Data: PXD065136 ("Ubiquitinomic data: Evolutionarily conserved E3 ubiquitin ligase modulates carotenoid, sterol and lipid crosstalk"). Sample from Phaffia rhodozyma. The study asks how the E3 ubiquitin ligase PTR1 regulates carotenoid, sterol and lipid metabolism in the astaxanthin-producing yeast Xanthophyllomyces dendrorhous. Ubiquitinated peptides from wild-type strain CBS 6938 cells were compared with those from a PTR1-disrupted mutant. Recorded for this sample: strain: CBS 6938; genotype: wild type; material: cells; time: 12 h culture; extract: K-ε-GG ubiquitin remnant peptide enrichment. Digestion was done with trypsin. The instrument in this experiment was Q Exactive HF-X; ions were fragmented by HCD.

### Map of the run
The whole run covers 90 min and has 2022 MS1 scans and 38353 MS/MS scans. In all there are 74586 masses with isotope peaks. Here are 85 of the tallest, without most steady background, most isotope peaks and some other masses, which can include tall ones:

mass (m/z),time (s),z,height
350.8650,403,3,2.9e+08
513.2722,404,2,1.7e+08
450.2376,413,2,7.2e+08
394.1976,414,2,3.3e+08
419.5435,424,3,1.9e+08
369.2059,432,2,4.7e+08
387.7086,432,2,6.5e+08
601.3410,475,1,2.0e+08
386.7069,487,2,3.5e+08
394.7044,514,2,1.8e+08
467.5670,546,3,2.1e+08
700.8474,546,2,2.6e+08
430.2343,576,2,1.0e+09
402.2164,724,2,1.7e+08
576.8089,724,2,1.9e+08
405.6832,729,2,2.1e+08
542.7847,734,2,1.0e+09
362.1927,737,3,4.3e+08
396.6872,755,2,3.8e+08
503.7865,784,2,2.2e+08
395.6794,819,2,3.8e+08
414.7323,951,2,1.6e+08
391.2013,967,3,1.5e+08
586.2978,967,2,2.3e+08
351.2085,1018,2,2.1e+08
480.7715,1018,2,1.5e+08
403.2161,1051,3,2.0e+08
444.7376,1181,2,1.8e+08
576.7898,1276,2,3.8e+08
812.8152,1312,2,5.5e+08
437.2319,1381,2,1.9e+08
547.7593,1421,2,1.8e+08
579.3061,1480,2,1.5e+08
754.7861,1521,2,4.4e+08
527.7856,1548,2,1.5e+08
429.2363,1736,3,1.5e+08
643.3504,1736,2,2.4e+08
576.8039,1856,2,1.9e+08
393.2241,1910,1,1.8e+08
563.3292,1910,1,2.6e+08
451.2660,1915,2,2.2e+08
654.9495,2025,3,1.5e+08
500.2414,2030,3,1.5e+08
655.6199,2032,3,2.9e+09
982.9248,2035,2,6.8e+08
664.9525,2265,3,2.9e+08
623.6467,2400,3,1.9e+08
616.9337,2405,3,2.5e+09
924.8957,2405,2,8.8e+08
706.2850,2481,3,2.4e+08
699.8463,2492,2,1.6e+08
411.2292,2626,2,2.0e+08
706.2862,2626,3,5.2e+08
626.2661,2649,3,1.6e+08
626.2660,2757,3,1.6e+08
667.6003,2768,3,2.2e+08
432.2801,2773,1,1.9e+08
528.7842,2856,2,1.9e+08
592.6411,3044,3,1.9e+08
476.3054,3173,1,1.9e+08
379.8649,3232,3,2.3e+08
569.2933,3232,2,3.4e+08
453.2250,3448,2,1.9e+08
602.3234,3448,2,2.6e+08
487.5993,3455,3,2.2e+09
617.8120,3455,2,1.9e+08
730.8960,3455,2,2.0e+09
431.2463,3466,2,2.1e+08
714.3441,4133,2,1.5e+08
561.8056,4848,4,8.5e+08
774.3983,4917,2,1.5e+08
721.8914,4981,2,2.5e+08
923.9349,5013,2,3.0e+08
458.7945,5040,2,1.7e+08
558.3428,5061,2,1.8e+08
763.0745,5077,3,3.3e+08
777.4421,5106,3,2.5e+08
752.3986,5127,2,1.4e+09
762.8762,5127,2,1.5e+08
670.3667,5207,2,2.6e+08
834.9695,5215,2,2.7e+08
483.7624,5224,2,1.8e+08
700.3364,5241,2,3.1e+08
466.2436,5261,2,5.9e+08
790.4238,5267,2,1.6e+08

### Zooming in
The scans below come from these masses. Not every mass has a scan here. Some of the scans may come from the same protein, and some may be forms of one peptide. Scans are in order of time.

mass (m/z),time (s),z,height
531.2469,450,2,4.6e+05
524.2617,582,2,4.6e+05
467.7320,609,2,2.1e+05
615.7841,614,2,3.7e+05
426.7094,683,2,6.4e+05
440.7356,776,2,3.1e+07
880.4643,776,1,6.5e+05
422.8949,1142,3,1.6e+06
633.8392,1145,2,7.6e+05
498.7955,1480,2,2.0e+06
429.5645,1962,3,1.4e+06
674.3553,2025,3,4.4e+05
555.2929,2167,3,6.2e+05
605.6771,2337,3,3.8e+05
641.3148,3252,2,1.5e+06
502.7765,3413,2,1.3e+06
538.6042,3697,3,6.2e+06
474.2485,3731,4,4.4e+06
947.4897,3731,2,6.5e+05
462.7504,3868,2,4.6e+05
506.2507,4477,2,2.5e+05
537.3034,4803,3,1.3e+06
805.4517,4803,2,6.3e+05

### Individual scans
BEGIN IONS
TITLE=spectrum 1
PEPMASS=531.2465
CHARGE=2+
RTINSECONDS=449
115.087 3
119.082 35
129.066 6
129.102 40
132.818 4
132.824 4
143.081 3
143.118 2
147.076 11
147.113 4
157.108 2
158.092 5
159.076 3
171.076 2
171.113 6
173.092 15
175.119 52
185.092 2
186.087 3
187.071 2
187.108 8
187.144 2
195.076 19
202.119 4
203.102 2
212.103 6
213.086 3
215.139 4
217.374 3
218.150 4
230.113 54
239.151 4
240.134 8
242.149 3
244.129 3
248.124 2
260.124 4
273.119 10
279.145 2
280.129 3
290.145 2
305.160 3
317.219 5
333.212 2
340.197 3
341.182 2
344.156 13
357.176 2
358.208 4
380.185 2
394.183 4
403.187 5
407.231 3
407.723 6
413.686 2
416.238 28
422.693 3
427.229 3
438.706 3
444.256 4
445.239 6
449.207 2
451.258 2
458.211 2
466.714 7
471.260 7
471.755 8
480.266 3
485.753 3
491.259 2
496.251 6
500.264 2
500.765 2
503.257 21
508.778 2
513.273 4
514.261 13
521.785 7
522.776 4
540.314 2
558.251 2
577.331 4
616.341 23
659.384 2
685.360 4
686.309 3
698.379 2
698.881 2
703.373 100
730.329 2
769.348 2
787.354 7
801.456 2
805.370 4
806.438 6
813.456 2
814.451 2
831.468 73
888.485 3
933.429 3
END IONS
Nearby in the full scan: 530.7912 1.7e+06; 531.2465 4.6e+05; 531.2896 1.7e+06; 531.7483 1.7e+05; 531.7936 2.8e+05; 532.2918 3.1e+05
What each peak is: nothing assigned
Hits: none found

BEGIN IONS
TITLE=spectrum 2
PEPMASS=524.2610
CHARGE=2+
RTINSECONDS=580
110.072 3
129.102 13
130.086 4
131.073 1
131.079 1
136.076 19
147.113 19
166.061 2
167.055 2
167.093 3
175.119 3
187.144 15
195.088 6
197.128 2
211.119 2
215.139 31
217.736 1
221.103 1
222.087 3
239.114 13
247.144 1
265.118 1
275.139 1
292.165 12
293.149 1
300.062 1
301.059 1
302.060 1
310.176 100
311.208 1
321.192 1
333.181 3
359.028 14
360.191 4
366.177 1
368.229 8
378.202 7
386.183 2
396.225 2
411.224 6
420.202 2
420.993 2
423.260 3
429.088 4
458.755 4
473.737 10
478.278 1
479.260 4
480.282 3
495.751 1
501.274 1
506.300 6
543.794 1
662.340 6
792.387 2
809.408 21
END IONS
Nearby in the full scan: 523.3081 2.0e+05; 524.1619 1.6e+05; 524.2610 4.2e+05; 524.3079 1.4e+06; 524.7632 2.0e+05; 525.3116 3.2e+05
What each peak is:
immonium H: 110.07
y1: 175.12
a2: 211.12
b2-H2O: 221.10
b2: 239.11
b3: 386.18
y3: 420.20
y6++: 473.74
y4: 662.34
y5-NH3: 792.39
y5: 809.41
Hits:
1. THFK(gg)NMR (0.99)

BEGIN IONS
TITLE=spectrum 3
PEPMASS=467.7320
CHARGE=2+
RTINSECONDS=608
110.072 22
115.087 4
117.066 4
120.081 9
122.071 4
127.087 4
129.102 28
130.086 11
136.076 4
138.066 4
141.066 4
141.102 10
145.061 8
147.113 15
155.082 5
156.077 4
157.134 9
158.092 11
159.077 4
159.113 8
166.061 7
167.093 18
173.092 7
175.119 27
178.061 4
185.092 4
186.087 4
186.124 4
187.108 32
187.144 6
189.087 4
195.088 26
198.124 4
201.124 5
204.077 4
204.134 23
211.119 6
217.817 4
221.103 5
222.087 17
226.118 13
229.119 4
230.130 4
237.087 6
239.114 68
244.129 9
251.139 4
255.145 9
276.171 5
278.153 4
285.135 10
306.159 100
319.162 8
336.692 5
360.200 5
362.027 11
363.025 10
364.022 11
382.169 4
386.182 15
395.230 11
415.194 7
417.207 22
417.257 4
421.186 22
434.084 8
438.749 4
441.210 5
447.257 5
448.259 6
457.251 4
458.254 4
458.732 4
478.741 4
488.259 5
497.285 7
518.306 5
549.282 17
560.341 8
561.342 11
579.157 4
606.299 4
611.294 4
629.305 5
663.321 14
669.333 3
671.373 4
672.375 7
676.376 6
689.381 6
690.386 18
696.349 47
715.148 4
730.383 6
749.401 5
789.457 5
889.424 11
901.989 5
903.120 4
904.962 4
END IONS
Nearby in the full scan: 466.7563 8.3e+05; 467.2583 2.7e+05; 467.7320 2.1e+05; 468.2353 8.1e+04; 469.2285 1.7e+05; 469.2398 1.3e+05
Compared with scan 2, the neutral mass is about 113.06 Da lighter. Recurring here: that scan's b2, b3 and y1. Moved by the same mass, divided by the ion's charge: that scan's y4 to 549.28, y5 to 696.35, y6++ to 417.21.
What each peak is:
immonium H: 110.07
immonium F: 120.08
y1-NH3: 158.09
y1: 175.12
a2: 211.12
b2-H2O: 221.10
b2: 239.11
y2: 306.16
b3: 386.18
y6++: 417.21
y3: 421.19
y4: 549.28
b5-H2O: 611.29
b5: 629.31
y5: 696.35
Hits:
1. THFKN(deam)MR (0.99)

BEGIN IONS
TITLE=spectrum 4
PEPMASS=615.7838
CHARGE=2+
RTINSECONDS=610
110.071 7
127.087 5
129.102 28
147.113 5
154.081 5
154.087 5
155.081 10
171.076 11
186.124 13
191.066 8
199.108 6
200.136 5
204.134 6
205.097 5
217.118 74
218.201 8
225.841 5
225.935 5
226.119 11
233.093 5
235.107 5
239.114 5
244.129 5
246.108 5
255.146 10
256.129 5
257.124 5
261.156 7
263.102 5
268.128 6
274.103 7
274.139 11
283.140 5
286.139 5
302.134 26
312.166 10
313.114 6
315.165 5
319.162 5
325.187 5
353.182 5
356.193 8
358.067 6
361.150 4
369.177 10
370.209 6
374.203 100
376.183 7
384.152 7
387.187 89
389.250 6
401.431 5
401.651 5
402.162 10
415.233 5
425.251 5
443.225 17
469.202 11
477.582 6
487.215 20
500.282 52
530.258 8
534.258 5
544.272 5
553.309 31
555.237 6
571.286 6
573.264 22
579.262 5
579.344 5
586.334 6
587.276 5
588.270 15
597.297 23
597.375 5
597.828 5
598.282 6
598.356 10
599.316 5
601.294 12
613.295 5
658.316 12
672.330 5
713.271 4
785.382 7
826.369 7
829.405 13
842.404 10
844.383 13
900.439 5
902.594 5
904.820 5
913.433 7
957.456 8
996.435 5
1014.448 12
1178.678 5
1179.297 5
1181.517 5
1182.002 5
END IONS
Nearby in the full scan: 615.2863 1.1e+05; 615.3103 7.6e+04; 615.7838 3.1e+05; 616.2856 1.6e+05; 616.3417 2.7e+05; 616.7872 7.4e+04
What each peak is: nothing assigned
Hits: unassigned

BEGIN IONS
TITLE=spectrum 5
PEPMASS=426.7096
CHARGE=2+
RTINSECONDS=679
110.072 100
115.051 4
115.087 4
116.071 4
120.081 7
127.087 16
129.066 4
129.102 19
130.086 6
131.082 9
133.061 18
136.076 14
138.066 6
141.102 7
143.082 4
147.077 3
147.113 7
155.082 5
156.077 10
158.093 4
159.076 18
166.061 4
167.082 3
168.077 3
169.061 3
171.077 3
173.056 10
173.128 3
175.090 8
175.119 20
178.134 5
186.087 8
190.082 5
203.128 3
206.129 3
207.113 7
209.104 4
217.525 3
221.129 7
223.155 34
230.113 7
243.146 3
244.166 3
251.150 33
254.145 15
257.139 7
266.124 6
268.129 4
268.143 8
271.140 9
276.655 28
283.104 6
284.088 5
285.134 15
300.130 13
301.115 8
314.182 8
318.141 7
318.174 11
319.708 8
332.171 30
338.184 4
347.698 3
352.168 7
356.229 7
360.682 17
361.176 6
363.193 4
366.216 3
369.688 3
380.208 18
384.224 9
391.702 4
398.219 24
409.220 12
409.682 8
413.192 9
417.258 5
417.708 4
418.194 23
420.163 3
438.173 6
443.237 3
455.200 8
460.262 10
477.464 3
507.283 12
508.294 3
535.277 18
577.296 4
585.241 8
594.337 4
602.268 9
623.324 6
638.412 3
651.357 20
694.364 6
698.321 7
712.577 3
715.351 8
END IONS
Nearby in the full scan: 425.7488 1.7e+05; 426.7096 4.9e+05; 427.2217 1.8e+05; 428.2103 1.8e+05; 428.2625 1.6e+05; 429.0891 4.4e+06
What each peak is:
immonium H: 110.07
y1-H2O: 115.05
immonium F: 120.08
y1: 133.06
int(QG-CO): 158.09
y2-NH3: 173.06
int(QG): 186.09
y2: 190.08
a2: 223.16
b2: 251.15
int(FH-CO): 257.14
int(HQ): 266.12
b4++: 268.14
int(FH): 285.13
y3-H2O: 300.13
y3-NH3: 301.12
y3: 318.14
b5++: 332.17
b6-NH3++: 352.17
b6++: 360.68
b3-H2O: 380.21
b3: 398.22
int(FHQ): 413.19
parent-H2O++: 417.71
parent-NH3++: 418.19
y4-NH3: 438.17
y4: 455.20
a4: 507.28
b4: 535.28
y5-NH3: 585.24
y5: 602.27
y6-NH3: 698.32
y6: 715.35
Hits:
1. HLFHQGN (0.99)

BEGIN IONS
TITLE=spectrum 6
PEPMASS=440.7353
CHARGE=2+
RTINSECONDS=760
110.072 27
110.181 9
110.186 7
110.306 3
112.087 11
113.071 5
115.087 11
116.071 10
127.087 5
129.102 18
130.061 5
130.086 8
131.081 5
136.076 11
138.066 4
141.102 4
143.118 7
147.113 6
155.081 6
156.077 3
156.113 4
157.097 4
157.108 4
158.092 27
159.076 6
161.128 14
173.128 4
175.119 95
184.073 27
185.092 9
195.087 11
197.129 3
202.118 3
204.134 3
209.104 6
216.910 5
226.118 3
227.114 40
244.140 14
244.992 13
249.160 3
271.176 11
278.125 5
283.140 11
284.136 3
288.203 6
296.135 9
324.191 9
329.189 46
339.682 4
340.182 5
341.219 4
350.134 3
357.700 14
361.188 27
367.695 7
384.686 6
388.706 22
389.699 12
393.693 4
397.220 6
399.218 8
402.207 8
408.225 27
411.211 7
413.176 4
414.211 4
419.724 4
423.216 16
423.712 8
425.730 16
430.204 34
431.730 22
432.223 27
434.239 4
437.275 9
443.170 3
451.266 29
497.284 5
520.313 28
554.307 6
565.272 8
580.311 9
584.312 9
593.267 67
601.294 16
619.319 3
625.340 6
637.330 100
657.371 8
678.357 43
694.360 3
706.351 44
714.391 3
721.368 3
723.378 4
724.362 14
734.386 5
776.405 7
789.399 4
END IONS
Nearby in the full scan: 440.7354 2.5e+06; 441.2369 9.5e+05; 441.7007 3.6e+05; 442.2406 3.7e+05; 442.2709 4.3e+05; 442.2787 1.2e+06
What each peak is:
immonium R-NH3: 112.09
immonium Y: 136.08
y1-H2O: 157.11
y1-NH3: 158.09
y1: 175.12
b2-NH3: 227.11
b2: 244.14
y2-NH3: 271.18
b3-NH3: 284.14
y2: 288.20
int(GEY): 350.13
y6-NH3++: 388.71
y6++: 397.22
a4: 402.21
b4-NH3: 413.18
b4: 430.20
parent-H2O++: 431.73
parent-NH3++: 432.22
y3-NH3: 434.24
y3: 451.27
a5: 565.27
y4: 580.31
b5: 593.27
y5-H2O: 619.32
y5: 637.33
a6: 678.36
b6: 706.35
y6-NH3: 776.41
Hits:
1. SRGEYLR (0.99)

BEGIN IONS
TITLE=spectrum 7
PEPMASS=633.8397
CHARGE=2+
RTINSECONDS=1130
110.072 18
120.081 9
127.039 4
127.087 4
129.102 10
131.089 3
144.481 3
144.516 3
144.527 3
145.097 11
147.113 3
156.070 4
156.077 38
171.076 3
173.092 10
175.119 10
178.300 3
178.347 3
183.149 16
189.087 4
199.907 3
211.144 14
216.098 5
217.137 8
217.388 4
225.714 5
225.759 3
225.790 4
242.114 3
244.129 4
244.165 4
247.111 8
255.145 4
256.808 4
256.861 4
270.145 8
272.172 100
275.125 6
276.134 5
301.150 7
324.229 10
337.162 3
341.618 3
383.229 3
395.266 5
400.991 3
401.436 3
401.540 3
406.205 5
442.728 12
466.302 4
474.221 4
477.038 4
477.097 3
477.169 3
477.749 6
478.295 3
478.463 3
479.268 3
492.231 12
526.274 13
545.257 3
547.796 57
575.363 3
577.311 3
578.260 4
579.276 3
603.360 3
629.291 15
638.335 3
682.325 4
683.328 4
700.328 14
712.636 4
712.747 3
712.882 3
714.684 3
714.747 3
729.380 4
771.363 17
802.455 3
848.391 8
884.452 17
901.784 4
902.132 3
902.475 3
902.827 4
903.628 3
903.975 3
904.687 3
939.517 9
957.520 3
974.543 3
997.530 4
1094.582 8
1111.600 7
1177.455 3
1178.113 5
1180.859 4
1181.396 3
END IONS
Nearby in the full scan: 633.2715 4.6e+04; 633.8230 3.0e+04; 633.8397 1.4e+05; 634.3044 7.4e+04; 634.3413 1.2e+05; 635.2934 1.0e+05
What each peak is:
immonium H: 110.07
a2: 145.10
y1: 156.08
b2: 173.09
b3: 270.15
y2-H2O: 275.13
int(PIL): 324.23
int(AAHG): 337.16
b4: 383.23
int(APIL): 395.27
y9++: 442.73
int(PILAA): 466.30
y5: 492.23
y11++: 547.80
int(PILAAH): 603.36
y6: 629.29
y7: 700.33
y8: 771.36
y9: 884.45
b11: 974.54
y10: 997.53
y11: 1094.58
b12: 1111.60
Hits:
1. TAPILAAHGAAHH (0.99)

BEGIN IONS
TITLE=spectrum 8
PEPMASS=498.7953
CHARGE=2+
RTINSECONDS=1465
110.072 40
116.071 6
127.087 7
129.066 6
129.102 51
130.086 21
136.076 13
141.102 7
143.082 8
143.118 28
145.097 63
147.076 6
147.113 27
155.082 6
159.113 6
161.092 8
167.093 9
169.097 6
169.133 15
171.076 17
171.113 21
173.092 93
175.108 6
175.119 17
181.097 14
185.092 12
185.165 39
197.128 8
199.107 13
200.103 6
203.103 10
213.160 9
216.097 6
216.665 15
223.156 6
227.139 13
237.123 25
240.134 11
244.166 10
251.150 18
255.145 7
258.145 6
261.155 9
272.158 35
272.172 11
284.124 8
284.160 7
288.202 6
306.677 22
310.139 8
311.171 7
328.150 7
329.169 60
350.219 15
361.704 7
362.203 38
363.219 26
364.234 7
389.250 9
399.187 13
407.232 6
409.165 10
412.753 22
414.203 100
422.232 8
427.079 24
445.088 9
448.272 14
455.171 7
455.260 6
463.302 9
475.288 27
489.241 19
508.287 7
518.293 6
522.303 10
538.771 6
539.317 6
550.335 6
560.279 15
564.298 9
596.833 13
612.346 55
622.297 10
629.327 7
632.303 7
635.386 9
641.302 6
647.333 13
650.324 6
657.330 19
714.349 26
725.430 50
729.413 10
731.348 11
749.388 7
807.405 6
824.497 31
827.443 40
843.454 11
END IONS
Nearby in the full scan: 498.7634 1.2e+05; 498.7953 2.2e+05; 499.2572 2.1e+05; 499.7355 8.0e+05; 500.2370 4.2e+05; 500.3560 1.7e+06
What each peak is:
immonium H: 110.07
y1-H2O: 129.10
y1-NH3: 130.09
a2: 145.10
y1: 147.11
b2-H2O: 155.08
b2: 173.09
a3: 244.17
y2-NH3: 258.15
b3: 272.16
y5++: 306.68
int(VLH): 350.22
y3: 362.20
y6++: 363.22
int(LHI): 364.23
y7++: 412.75
y8++: 448.27
int(VLHI): 463.30
y4: 475.29
b5: 522.30
y5: 612.35
b6: 635.39
y6: 725.43
y7: 824.50
Hits:
1. TAVLHISQK (0.99)

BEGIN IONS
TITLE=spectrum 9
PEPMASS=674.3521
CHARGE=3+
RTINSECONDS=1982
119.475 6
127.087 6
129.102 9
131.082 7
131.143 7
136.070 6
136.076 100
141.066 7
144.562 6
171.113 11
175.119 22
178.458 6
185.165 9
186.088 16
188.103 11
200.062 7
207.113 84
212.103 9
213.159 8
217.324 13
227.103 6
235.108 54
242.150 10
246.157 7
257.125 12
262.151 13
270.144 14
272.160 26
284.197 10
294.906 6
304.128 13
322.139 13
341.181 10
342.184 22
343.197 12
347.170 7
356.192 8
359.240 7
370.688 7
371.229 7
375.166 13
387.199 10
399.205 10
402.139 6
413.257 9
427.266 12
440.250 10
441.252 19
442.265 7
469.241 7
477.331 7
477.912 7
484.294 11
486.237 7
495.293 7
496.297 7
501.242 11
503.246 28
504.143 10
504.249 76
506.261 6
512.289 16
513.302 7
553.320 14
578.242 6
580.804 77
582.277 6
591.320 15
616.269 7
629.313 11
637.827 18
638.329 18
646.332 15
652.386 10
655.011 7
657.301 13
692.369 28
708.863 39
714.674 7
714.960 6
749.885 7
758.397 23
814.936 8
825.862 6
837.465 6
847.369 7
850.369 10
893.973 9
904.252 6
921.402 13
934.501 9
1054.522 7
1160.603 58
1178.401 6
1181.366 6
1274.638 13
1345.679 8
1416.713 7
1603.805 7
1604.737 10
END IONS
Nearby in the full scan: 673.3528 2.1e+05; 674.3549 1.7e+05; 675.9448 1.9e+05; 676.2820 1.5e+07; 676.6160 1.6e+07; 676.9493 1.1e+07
What each peak is: nothing assigned
Hits: none found

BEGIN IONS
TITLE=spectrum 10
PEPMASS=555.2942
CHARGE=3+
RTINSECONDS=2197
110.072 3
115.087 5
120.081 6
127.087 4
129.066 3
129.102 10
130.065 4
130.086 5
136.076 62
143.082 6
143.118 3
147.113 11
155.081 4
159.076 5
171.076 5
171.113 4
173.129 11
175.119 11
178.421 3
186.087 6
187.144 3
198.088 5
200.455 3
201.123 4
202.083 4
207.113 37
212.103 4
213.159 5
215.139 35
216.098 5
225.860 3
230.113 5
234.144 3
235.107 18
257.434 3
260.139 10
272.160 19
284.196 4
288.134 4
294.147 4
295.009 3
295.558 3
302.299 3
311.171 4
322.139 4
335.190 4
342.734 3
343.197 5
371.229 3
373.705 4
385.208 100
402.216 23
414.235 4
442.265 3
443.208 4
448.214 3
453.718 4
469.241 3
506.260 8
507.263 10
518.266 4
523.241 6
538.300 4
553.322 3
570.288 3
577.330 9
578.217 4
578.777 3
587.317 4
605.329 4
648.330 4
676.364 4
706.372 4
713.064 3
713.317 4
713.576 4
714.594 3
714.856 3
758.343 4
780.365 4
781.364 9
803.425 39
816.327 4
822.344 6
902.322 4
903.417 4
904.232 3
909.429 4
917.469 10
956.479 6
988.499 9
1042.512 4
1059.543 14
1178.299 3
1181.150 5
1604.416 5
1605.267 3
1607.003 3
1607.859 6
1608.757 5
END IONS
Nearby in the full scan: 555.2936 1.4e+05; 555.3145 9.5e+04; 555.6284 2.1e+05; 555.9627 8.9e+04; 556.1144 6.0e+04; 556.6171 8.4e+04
What each peak is:
y1-H2O: 129.10
y1-NH3: 130.09
immonium Y: 136.08
y1: 147.11
a2: 207.11
int(ASA-H2O): 212.10
int(ASA): 230.11
y2: 234.14
b2: 235.11
int(SAL): 272.16
int(ALV): 284.20
a3: 294.15
b3: 322.14
y3: 335.19
int(ASAL): 343.20
int(SALV): 371.23
y6++: 402.22
int(PEK(gg)): 469.24
b5: 506.26
int(PEK(gg)T): 570.29
y4: 577.33
b6-H2O: 587.32
b6: 605.33
b7: 676.36
y5: 706.37
y6: 803.43
y7: 917.47
y8: 988.50
y9-NH3: 1042.51
y9: 1059.54
Hits:
1. YASALVAANPEK(gg)TSK (0.99)

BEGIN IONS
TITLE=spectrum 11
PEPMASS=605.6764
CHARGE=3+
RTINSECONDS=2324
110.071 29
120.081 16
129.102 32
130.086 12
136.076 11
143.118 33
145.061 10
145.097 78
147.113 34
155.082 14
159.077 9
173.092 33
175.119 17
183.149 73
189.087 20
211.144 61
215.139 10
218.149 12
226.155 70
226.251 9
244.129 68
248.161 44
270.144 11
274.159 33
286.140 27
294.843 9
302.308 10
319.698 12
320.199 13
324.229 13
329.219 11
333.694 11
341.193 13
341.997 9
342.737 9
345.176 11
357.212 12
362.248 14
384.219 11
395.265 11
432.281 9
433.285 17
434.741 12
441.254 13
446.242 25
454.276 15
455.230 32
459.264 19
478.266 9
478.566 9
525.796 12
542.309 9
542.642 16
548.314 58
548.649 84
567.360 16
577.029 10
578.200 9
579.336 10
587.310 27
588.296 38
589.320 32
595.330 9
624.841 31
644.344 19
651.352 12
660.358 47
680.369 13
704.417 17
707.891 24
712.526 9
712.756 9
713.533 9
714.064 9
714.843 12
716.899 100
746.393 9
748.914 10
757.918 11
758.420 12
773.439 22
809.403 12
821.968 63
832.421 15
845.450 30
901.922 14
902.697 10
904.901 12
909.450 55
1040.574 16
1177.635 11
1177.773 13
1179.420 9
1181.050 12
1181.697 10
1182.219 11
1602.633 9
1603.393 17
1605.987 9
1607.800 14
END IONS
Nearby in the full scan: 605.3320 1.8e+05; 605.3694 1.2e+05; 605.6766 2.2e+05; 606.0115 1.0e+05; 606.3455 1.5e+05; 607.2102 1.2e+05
Against scan 7, this peptide measures about 548.34 Da heavier. Shared peaks include scan 7's b2 and b3. Shifted by that mass, divided by the ion's charge: that scan's y1 to 704.42 (y6 here), y5 to 1040.57 (y10 here), y6 to 1177.64 (y11 here), y9++ to 716.90 (y14++ here), y11++ to 821.97 (y16++ here).
What each peak is:
immonium H: 110.07
y1-H2O: 129.10
y1-NH3: 130.09
a2: 145.10
y1: 147.11
b2-H2O: 155.08
b2: 173.09
b3: 270.14
int(PIL): 324.23
y3: 341.19
int(APIL): 395.27
y4: 454.28
y16+++: 548.31
y16+++ 13C: 548.65
y11++: 589.32
y13++: 660.36
y6: 704.42
y14++: 716.90
y15++: 773.44
y16++: 821.97
y10: 1040.57
y11: 1177.64
Hits:
1. TAPILAAHGAAHHLLGHK (0.99)

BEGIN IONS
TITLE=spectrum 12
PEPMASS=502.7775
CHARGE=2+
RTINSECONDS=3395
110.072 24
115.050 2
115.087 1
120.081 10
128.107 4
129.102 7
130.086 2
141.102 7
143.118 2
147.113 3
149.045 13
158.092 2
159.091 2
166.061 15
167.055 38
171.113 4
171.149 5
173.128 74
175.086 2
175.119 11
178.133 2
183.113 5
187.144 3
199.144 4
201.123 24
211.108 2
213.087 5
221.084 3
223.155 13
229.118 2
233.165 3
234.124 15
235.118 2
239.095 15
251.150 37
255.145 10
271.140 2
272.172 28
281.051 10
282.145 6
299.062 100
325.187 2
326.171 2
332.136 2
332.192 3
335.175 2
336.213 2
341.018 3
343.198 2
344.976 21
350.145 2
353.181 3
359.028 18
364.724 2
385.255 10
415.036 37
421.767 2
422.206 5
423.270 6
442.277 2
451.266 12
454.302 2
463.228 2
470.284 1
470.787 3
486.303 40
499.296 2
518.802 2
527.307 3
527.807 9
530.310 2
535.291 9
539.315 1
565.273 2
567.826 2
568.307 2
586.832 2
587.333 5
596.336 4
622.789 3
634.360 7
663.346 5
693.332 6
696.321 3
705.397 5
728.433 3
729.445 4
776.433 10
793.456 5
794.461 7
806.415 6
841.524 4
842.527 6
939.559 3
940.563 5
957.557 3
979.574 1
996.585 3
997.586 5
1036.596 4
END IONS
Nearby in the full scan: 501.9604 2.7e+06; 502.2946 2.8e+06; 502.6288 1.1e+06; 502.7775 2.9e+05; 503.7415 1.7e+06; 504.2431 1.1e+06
What each peak is:
y1-H2O: 129.10
y1-NH3: 130.09
y1: 147.11
a2: 201.12
b2-H2O: 211.11
b2: 229.12
b3-H2O: 282.15
y3: 335.18
b4-H2O: 353.18
y4: 422.21
y5: 535.29
y6: 634.36
y7: 705.40
y8: 776.43
Hits:
1. EVAAVLSGMK (0.90)

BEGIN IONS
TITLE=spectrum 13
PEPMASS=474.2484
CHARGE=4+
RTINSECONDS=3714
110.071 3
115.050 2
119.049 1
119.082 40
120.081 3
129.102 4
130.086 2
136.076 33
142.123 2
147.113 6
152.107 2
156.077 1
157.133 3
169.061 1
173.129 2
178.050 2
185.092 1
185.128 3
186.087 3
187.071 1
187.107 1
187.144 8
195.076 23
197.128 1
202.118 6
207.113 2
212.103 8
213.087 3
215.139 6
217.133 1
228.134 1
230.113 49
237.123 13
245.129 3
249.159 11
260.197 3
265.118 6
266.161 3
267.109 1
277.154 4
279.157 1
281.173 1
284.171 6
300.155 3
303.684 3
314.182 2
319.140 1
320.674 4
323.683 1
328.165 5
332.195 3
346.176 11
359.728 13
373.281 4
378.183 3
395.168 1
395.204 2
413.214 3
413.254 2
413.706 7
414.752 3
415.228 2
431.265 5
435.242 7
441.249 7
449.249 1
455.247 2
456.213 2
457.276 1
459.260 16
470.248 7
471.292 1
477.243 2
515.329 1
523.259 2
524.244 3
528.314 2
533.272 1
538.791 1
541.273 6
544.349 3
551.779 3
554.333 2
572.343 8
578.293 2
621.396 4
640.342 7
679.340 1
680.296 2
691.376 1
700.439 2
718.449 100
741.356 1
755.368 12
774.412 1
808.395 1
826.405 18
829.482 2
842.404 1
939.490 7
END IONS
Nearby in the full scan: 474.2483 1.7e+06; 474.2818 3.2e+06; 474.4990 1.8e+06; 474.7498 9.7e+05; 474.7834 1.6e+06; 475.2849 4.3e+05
What each peak is:
immonium H: 110.07
y1-H2O: 129.10
y1-NH3: 130.09
immonium Y: 136.08
y1: 147.11
a2: 187.14
b2-H2O: 197.13
y3++: 207.11
b2: 215.14
y2-H2O: 266.16
y2: 284.17
int(LAD): 300.16
y5++: 320.67
y6++: 378.18
int(QEH): 395.17
y3-H2O: 395.20
y3: 413.21
y7++: 413.71
int(TK(gg)A): 415.23
b3: 457.28
y8++: 470.25
int(K(gg)AY): 477.24
y4-H2O: 523.26
y4-NH3: 524.24
b4: 528.31
y4: 541.27
y9++: 551.78
int(TK(gg)AY): 578.29
y5: 640.34
b5: 691.38
y6: 755.37
b6-H2O: 774.41
y7-H2O: 808.40
y7: 826.41
y8: 939.49
Hits:
1. LTK(gg)AYTYLADVQEHK (0.99)

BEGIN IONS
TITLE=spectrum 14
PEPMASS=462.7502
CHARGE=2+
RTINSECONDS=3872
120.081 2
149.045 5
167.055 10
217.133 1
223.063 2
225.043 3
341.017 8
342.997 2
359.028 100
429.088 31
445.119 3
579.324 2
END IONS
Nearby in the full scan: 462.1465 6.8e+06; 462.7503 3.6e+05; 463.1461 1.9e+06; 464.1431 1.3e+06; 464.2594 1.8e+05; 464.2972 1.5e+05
What each peak is:
immonium F: 120.08
y5: 579.32
Hits:
1. TPFPVLNH (0.60)

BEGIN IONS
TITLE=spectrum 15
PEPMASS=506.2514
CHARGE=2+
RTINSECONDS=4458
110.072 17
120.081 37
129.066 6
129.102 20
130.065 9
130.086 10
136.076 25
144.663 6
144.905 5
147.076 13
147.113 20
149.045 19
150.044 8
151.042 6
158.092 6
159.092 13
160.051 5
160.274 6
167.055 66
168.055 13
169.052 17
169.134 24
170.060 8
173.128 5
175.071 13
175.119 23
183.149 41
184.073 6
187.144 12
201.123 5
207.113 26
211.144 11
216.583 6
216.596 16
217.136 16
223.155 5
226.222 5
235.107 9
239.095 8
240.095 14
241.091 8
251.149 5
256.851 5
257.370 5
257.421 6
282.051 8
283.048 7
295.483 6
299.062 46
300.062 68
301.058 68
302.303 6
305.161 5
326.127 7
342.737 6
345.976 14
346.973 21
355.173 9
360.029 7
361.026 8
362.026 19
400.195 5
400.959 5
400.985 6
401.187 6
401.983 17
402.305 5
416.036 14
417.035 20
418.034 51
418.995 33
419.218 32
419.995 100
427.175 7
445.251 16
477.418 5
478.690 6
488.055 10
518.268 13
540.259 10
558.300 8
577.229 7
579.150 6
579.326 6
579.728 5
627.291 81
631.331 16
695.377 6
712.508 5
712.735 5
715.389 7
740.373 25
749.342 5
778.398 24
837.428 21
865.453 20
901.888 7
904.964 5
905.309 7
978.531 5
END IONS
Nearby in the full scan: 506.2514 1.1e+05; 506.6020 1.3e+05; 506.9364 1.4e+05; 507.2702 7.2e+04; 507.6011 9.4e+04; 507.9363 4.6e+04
What each peak is:
immonium F: 120.08
a2: 147.08
y1-NH3: 158.09
b2: 175.07
y1: 175.12
y2-NH3: 305.16
y7++: 419.22
y4: 540.26
y5: 627.29
y6: 740.37
y7: 837.43
Hits:
1. SSPLSSMFR (0.85)

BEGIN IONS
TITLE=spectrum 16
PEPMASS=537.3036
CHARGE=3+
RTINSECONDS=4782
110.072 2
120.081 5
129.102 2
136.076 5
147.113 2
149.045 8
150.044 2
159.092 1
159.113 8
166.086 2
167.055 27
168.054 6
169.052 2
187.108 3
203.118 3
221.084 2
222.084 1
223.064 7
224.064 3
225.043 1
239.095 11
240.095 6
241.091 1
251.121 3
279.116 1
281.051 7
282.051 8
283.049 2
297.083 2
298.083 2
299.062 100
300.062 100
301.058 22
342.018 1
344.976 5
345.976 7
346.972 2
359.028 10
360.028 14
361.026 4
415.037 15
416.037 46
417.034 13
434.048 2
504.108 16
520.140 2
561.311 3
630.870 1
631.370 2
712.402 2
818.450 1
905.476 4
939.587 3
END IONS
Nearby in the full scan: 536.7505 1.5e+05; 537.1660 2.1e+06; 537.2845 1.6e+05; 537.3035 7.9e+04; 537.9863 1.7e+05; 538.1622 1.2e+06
What each peak is:
immonium H: 110.07
y1-H2O: 129.10
immonium Y: 136.08
y1: 147.11
a2: 159.11
b2: 187.11
y12++: 630.87
y12++ 13C: 631.37
y13++: 712.40
y9: 939.59
Hits:
1. SVYPSHPLVLDLAAK (0.90)

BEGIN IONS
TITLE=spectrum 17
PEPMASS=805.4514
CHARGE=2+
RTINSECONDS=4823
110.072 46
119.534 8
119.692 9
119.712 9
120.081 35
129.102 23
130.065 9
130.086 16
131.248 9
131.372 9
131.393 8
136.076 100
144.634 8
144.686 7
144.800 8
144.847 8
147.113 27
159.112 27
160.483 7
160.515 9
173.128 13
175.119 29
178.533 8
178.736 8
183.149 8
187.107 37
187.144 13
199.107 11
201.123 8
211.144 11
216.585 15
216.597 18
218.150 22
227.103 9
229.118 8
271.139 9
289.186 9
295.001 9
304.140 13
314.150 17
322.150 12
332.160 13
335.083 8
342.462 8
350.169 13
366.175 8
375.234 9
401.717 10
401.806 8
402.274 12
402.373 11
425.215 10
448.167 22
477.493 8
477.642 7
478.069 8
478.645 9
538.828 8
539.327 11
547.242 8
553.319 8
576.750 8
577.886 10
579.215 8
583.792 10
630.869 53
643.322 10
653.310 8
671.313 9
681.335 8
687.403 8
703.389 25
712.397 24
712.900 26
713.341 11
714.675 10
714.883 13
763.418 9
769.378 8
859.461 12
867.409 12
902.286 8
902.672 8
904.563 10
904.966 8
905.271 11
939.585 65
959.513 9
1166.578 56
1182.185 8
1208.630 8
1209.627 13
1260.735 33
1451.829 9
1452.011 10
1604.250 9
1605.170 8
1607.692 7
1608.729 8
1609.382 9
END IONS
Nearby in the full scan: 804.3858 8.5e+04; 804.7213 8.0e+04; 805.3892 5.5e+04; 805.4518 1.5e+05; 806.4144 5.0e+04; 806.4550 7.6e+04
Same neutral mass as scan 16, in a different charge state. The peaks in common include scan 16's b2, y1, y9, y12++ and y13++.
What each peak is:
immonium H: 110.07
y1-H2O: 129.10
y1-NH3: 130.09
immonium Y: 136.08
y1: 147.11
a2: 159.11
b2: 187.11
y2-NH3: 201.12
y2: 218.15
y3: 289.19
int(PSH-H2O): 304.14
int(PSH): 322.15
b3-H2O: 332.16
b3: 350.17
y4: 402.27
y10++: 538.83
y10++ 13C: 539.33
y12++: 630.87
a6: 643.32
b6-H2O: 653.31
b6: 671.31
y13-H2O++: 703.39
y13++: 712.40
y13++ 13C: 712.90
y9: 939.59
b11: 1208.63
y12: 1260.74
Hits:
1. SVYPSHPLVLDLAAK (0.99)

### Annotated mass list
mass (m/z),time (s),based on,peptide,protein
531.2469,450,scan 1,unassigned,-
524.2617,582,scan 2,THFK(gg)NMR,60s ribosomal protein l17 l23 (A0A0F7SFQ5)
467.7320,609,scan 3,THFKN(deam)MR,60s ribosomal protein l17 l23 (A0A0F7SFQ5)
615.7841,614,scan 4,unassigned,-
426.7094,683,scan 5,HLFHQGN,Coatomer subunit epsilon (A0A0F7SEH7)
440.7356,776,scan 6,SRGEYLR,60s ribosomal protein l17 l23 (A0A0F7SFQ5)
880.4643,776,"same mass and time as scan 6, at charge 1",SRGEYLR,60s ribosomal protein l17 l23 (A0A0F7SFQ5)
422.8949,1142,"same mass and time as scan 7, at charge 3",TAPILAAHGAAHH,Coatomer subunit epsilon (A0A0F7SEH7)
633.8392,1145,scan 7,TAPILAAHGAAHH,Coatomer subunit epsilon (A0A0F7SEH7)
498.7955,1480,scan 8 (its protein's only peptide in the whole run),TAVLHISQK,Alpha/beta hydrolase (A0A0F7SU63) (rests on one peptide)
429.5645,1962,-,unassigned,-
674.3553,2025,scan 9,unassigned,-
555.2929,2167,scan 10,YASALVAANPEK(gg)TSK,60s ribosomal protein l17 l23 (A0A0F7SFQ5)
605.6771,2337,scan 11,TAPILAAHGAAHHLLGHK,Coatomer subunit epsilon (A0A0F7SEH7)
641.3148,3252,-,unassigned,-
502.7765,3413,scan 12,EVAAVLSGMK,60s ribosomal protein l17 l23 (A0A0F7SFQ5)
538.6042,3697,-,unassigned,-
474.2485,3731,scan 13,LTK(gg)AYTYLADVQEHK,60s ribosomal protein l17 l23 (A0A0F7SFQ5)
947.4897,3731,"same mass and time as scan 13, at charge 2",LTK(gg)AYTYLADVQEHK,60s ribosomal protein l17 l23 (A0A0F7SFQ5)
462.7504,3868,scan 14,TPFPVLNH (uncertain),"60s ribosomal protein l17 l23 (A0A0F7SFQ5), if the peptide is right"
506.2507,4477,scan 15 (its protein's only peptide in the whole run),SSPLSSMFR,Tpt-domain-containing protein (A0A0F7SM28) (rests on one peptide)
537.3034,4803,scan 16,SVYPSHPLVLDLAAK,Coatomer subunit epsilon (A0A0F7SEH7)
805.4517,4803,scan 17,SVYPSHPLVLDLAAK,Coatomer subunit epsilon (A0A0F7SEH7)

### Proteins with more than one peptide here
- Scans 2, 3, 6, 10, 12 and 13: 5 peptides of 60s ribosomal protein l17 l23 (A0A0F7SFQ5, Phaffia rhodozyma). These scans cover residues 235-288 of its 414 residues. Scan 14 may belong here too.
- Scans 5, 7, 11, 16 and 17: 4 peptides of Coatomer subunit epsilon (A0A0F7SEH7, Phaffia rhodozyma). These scans cover residues 11-17, 211-228 and 270-284 of its 299 residues.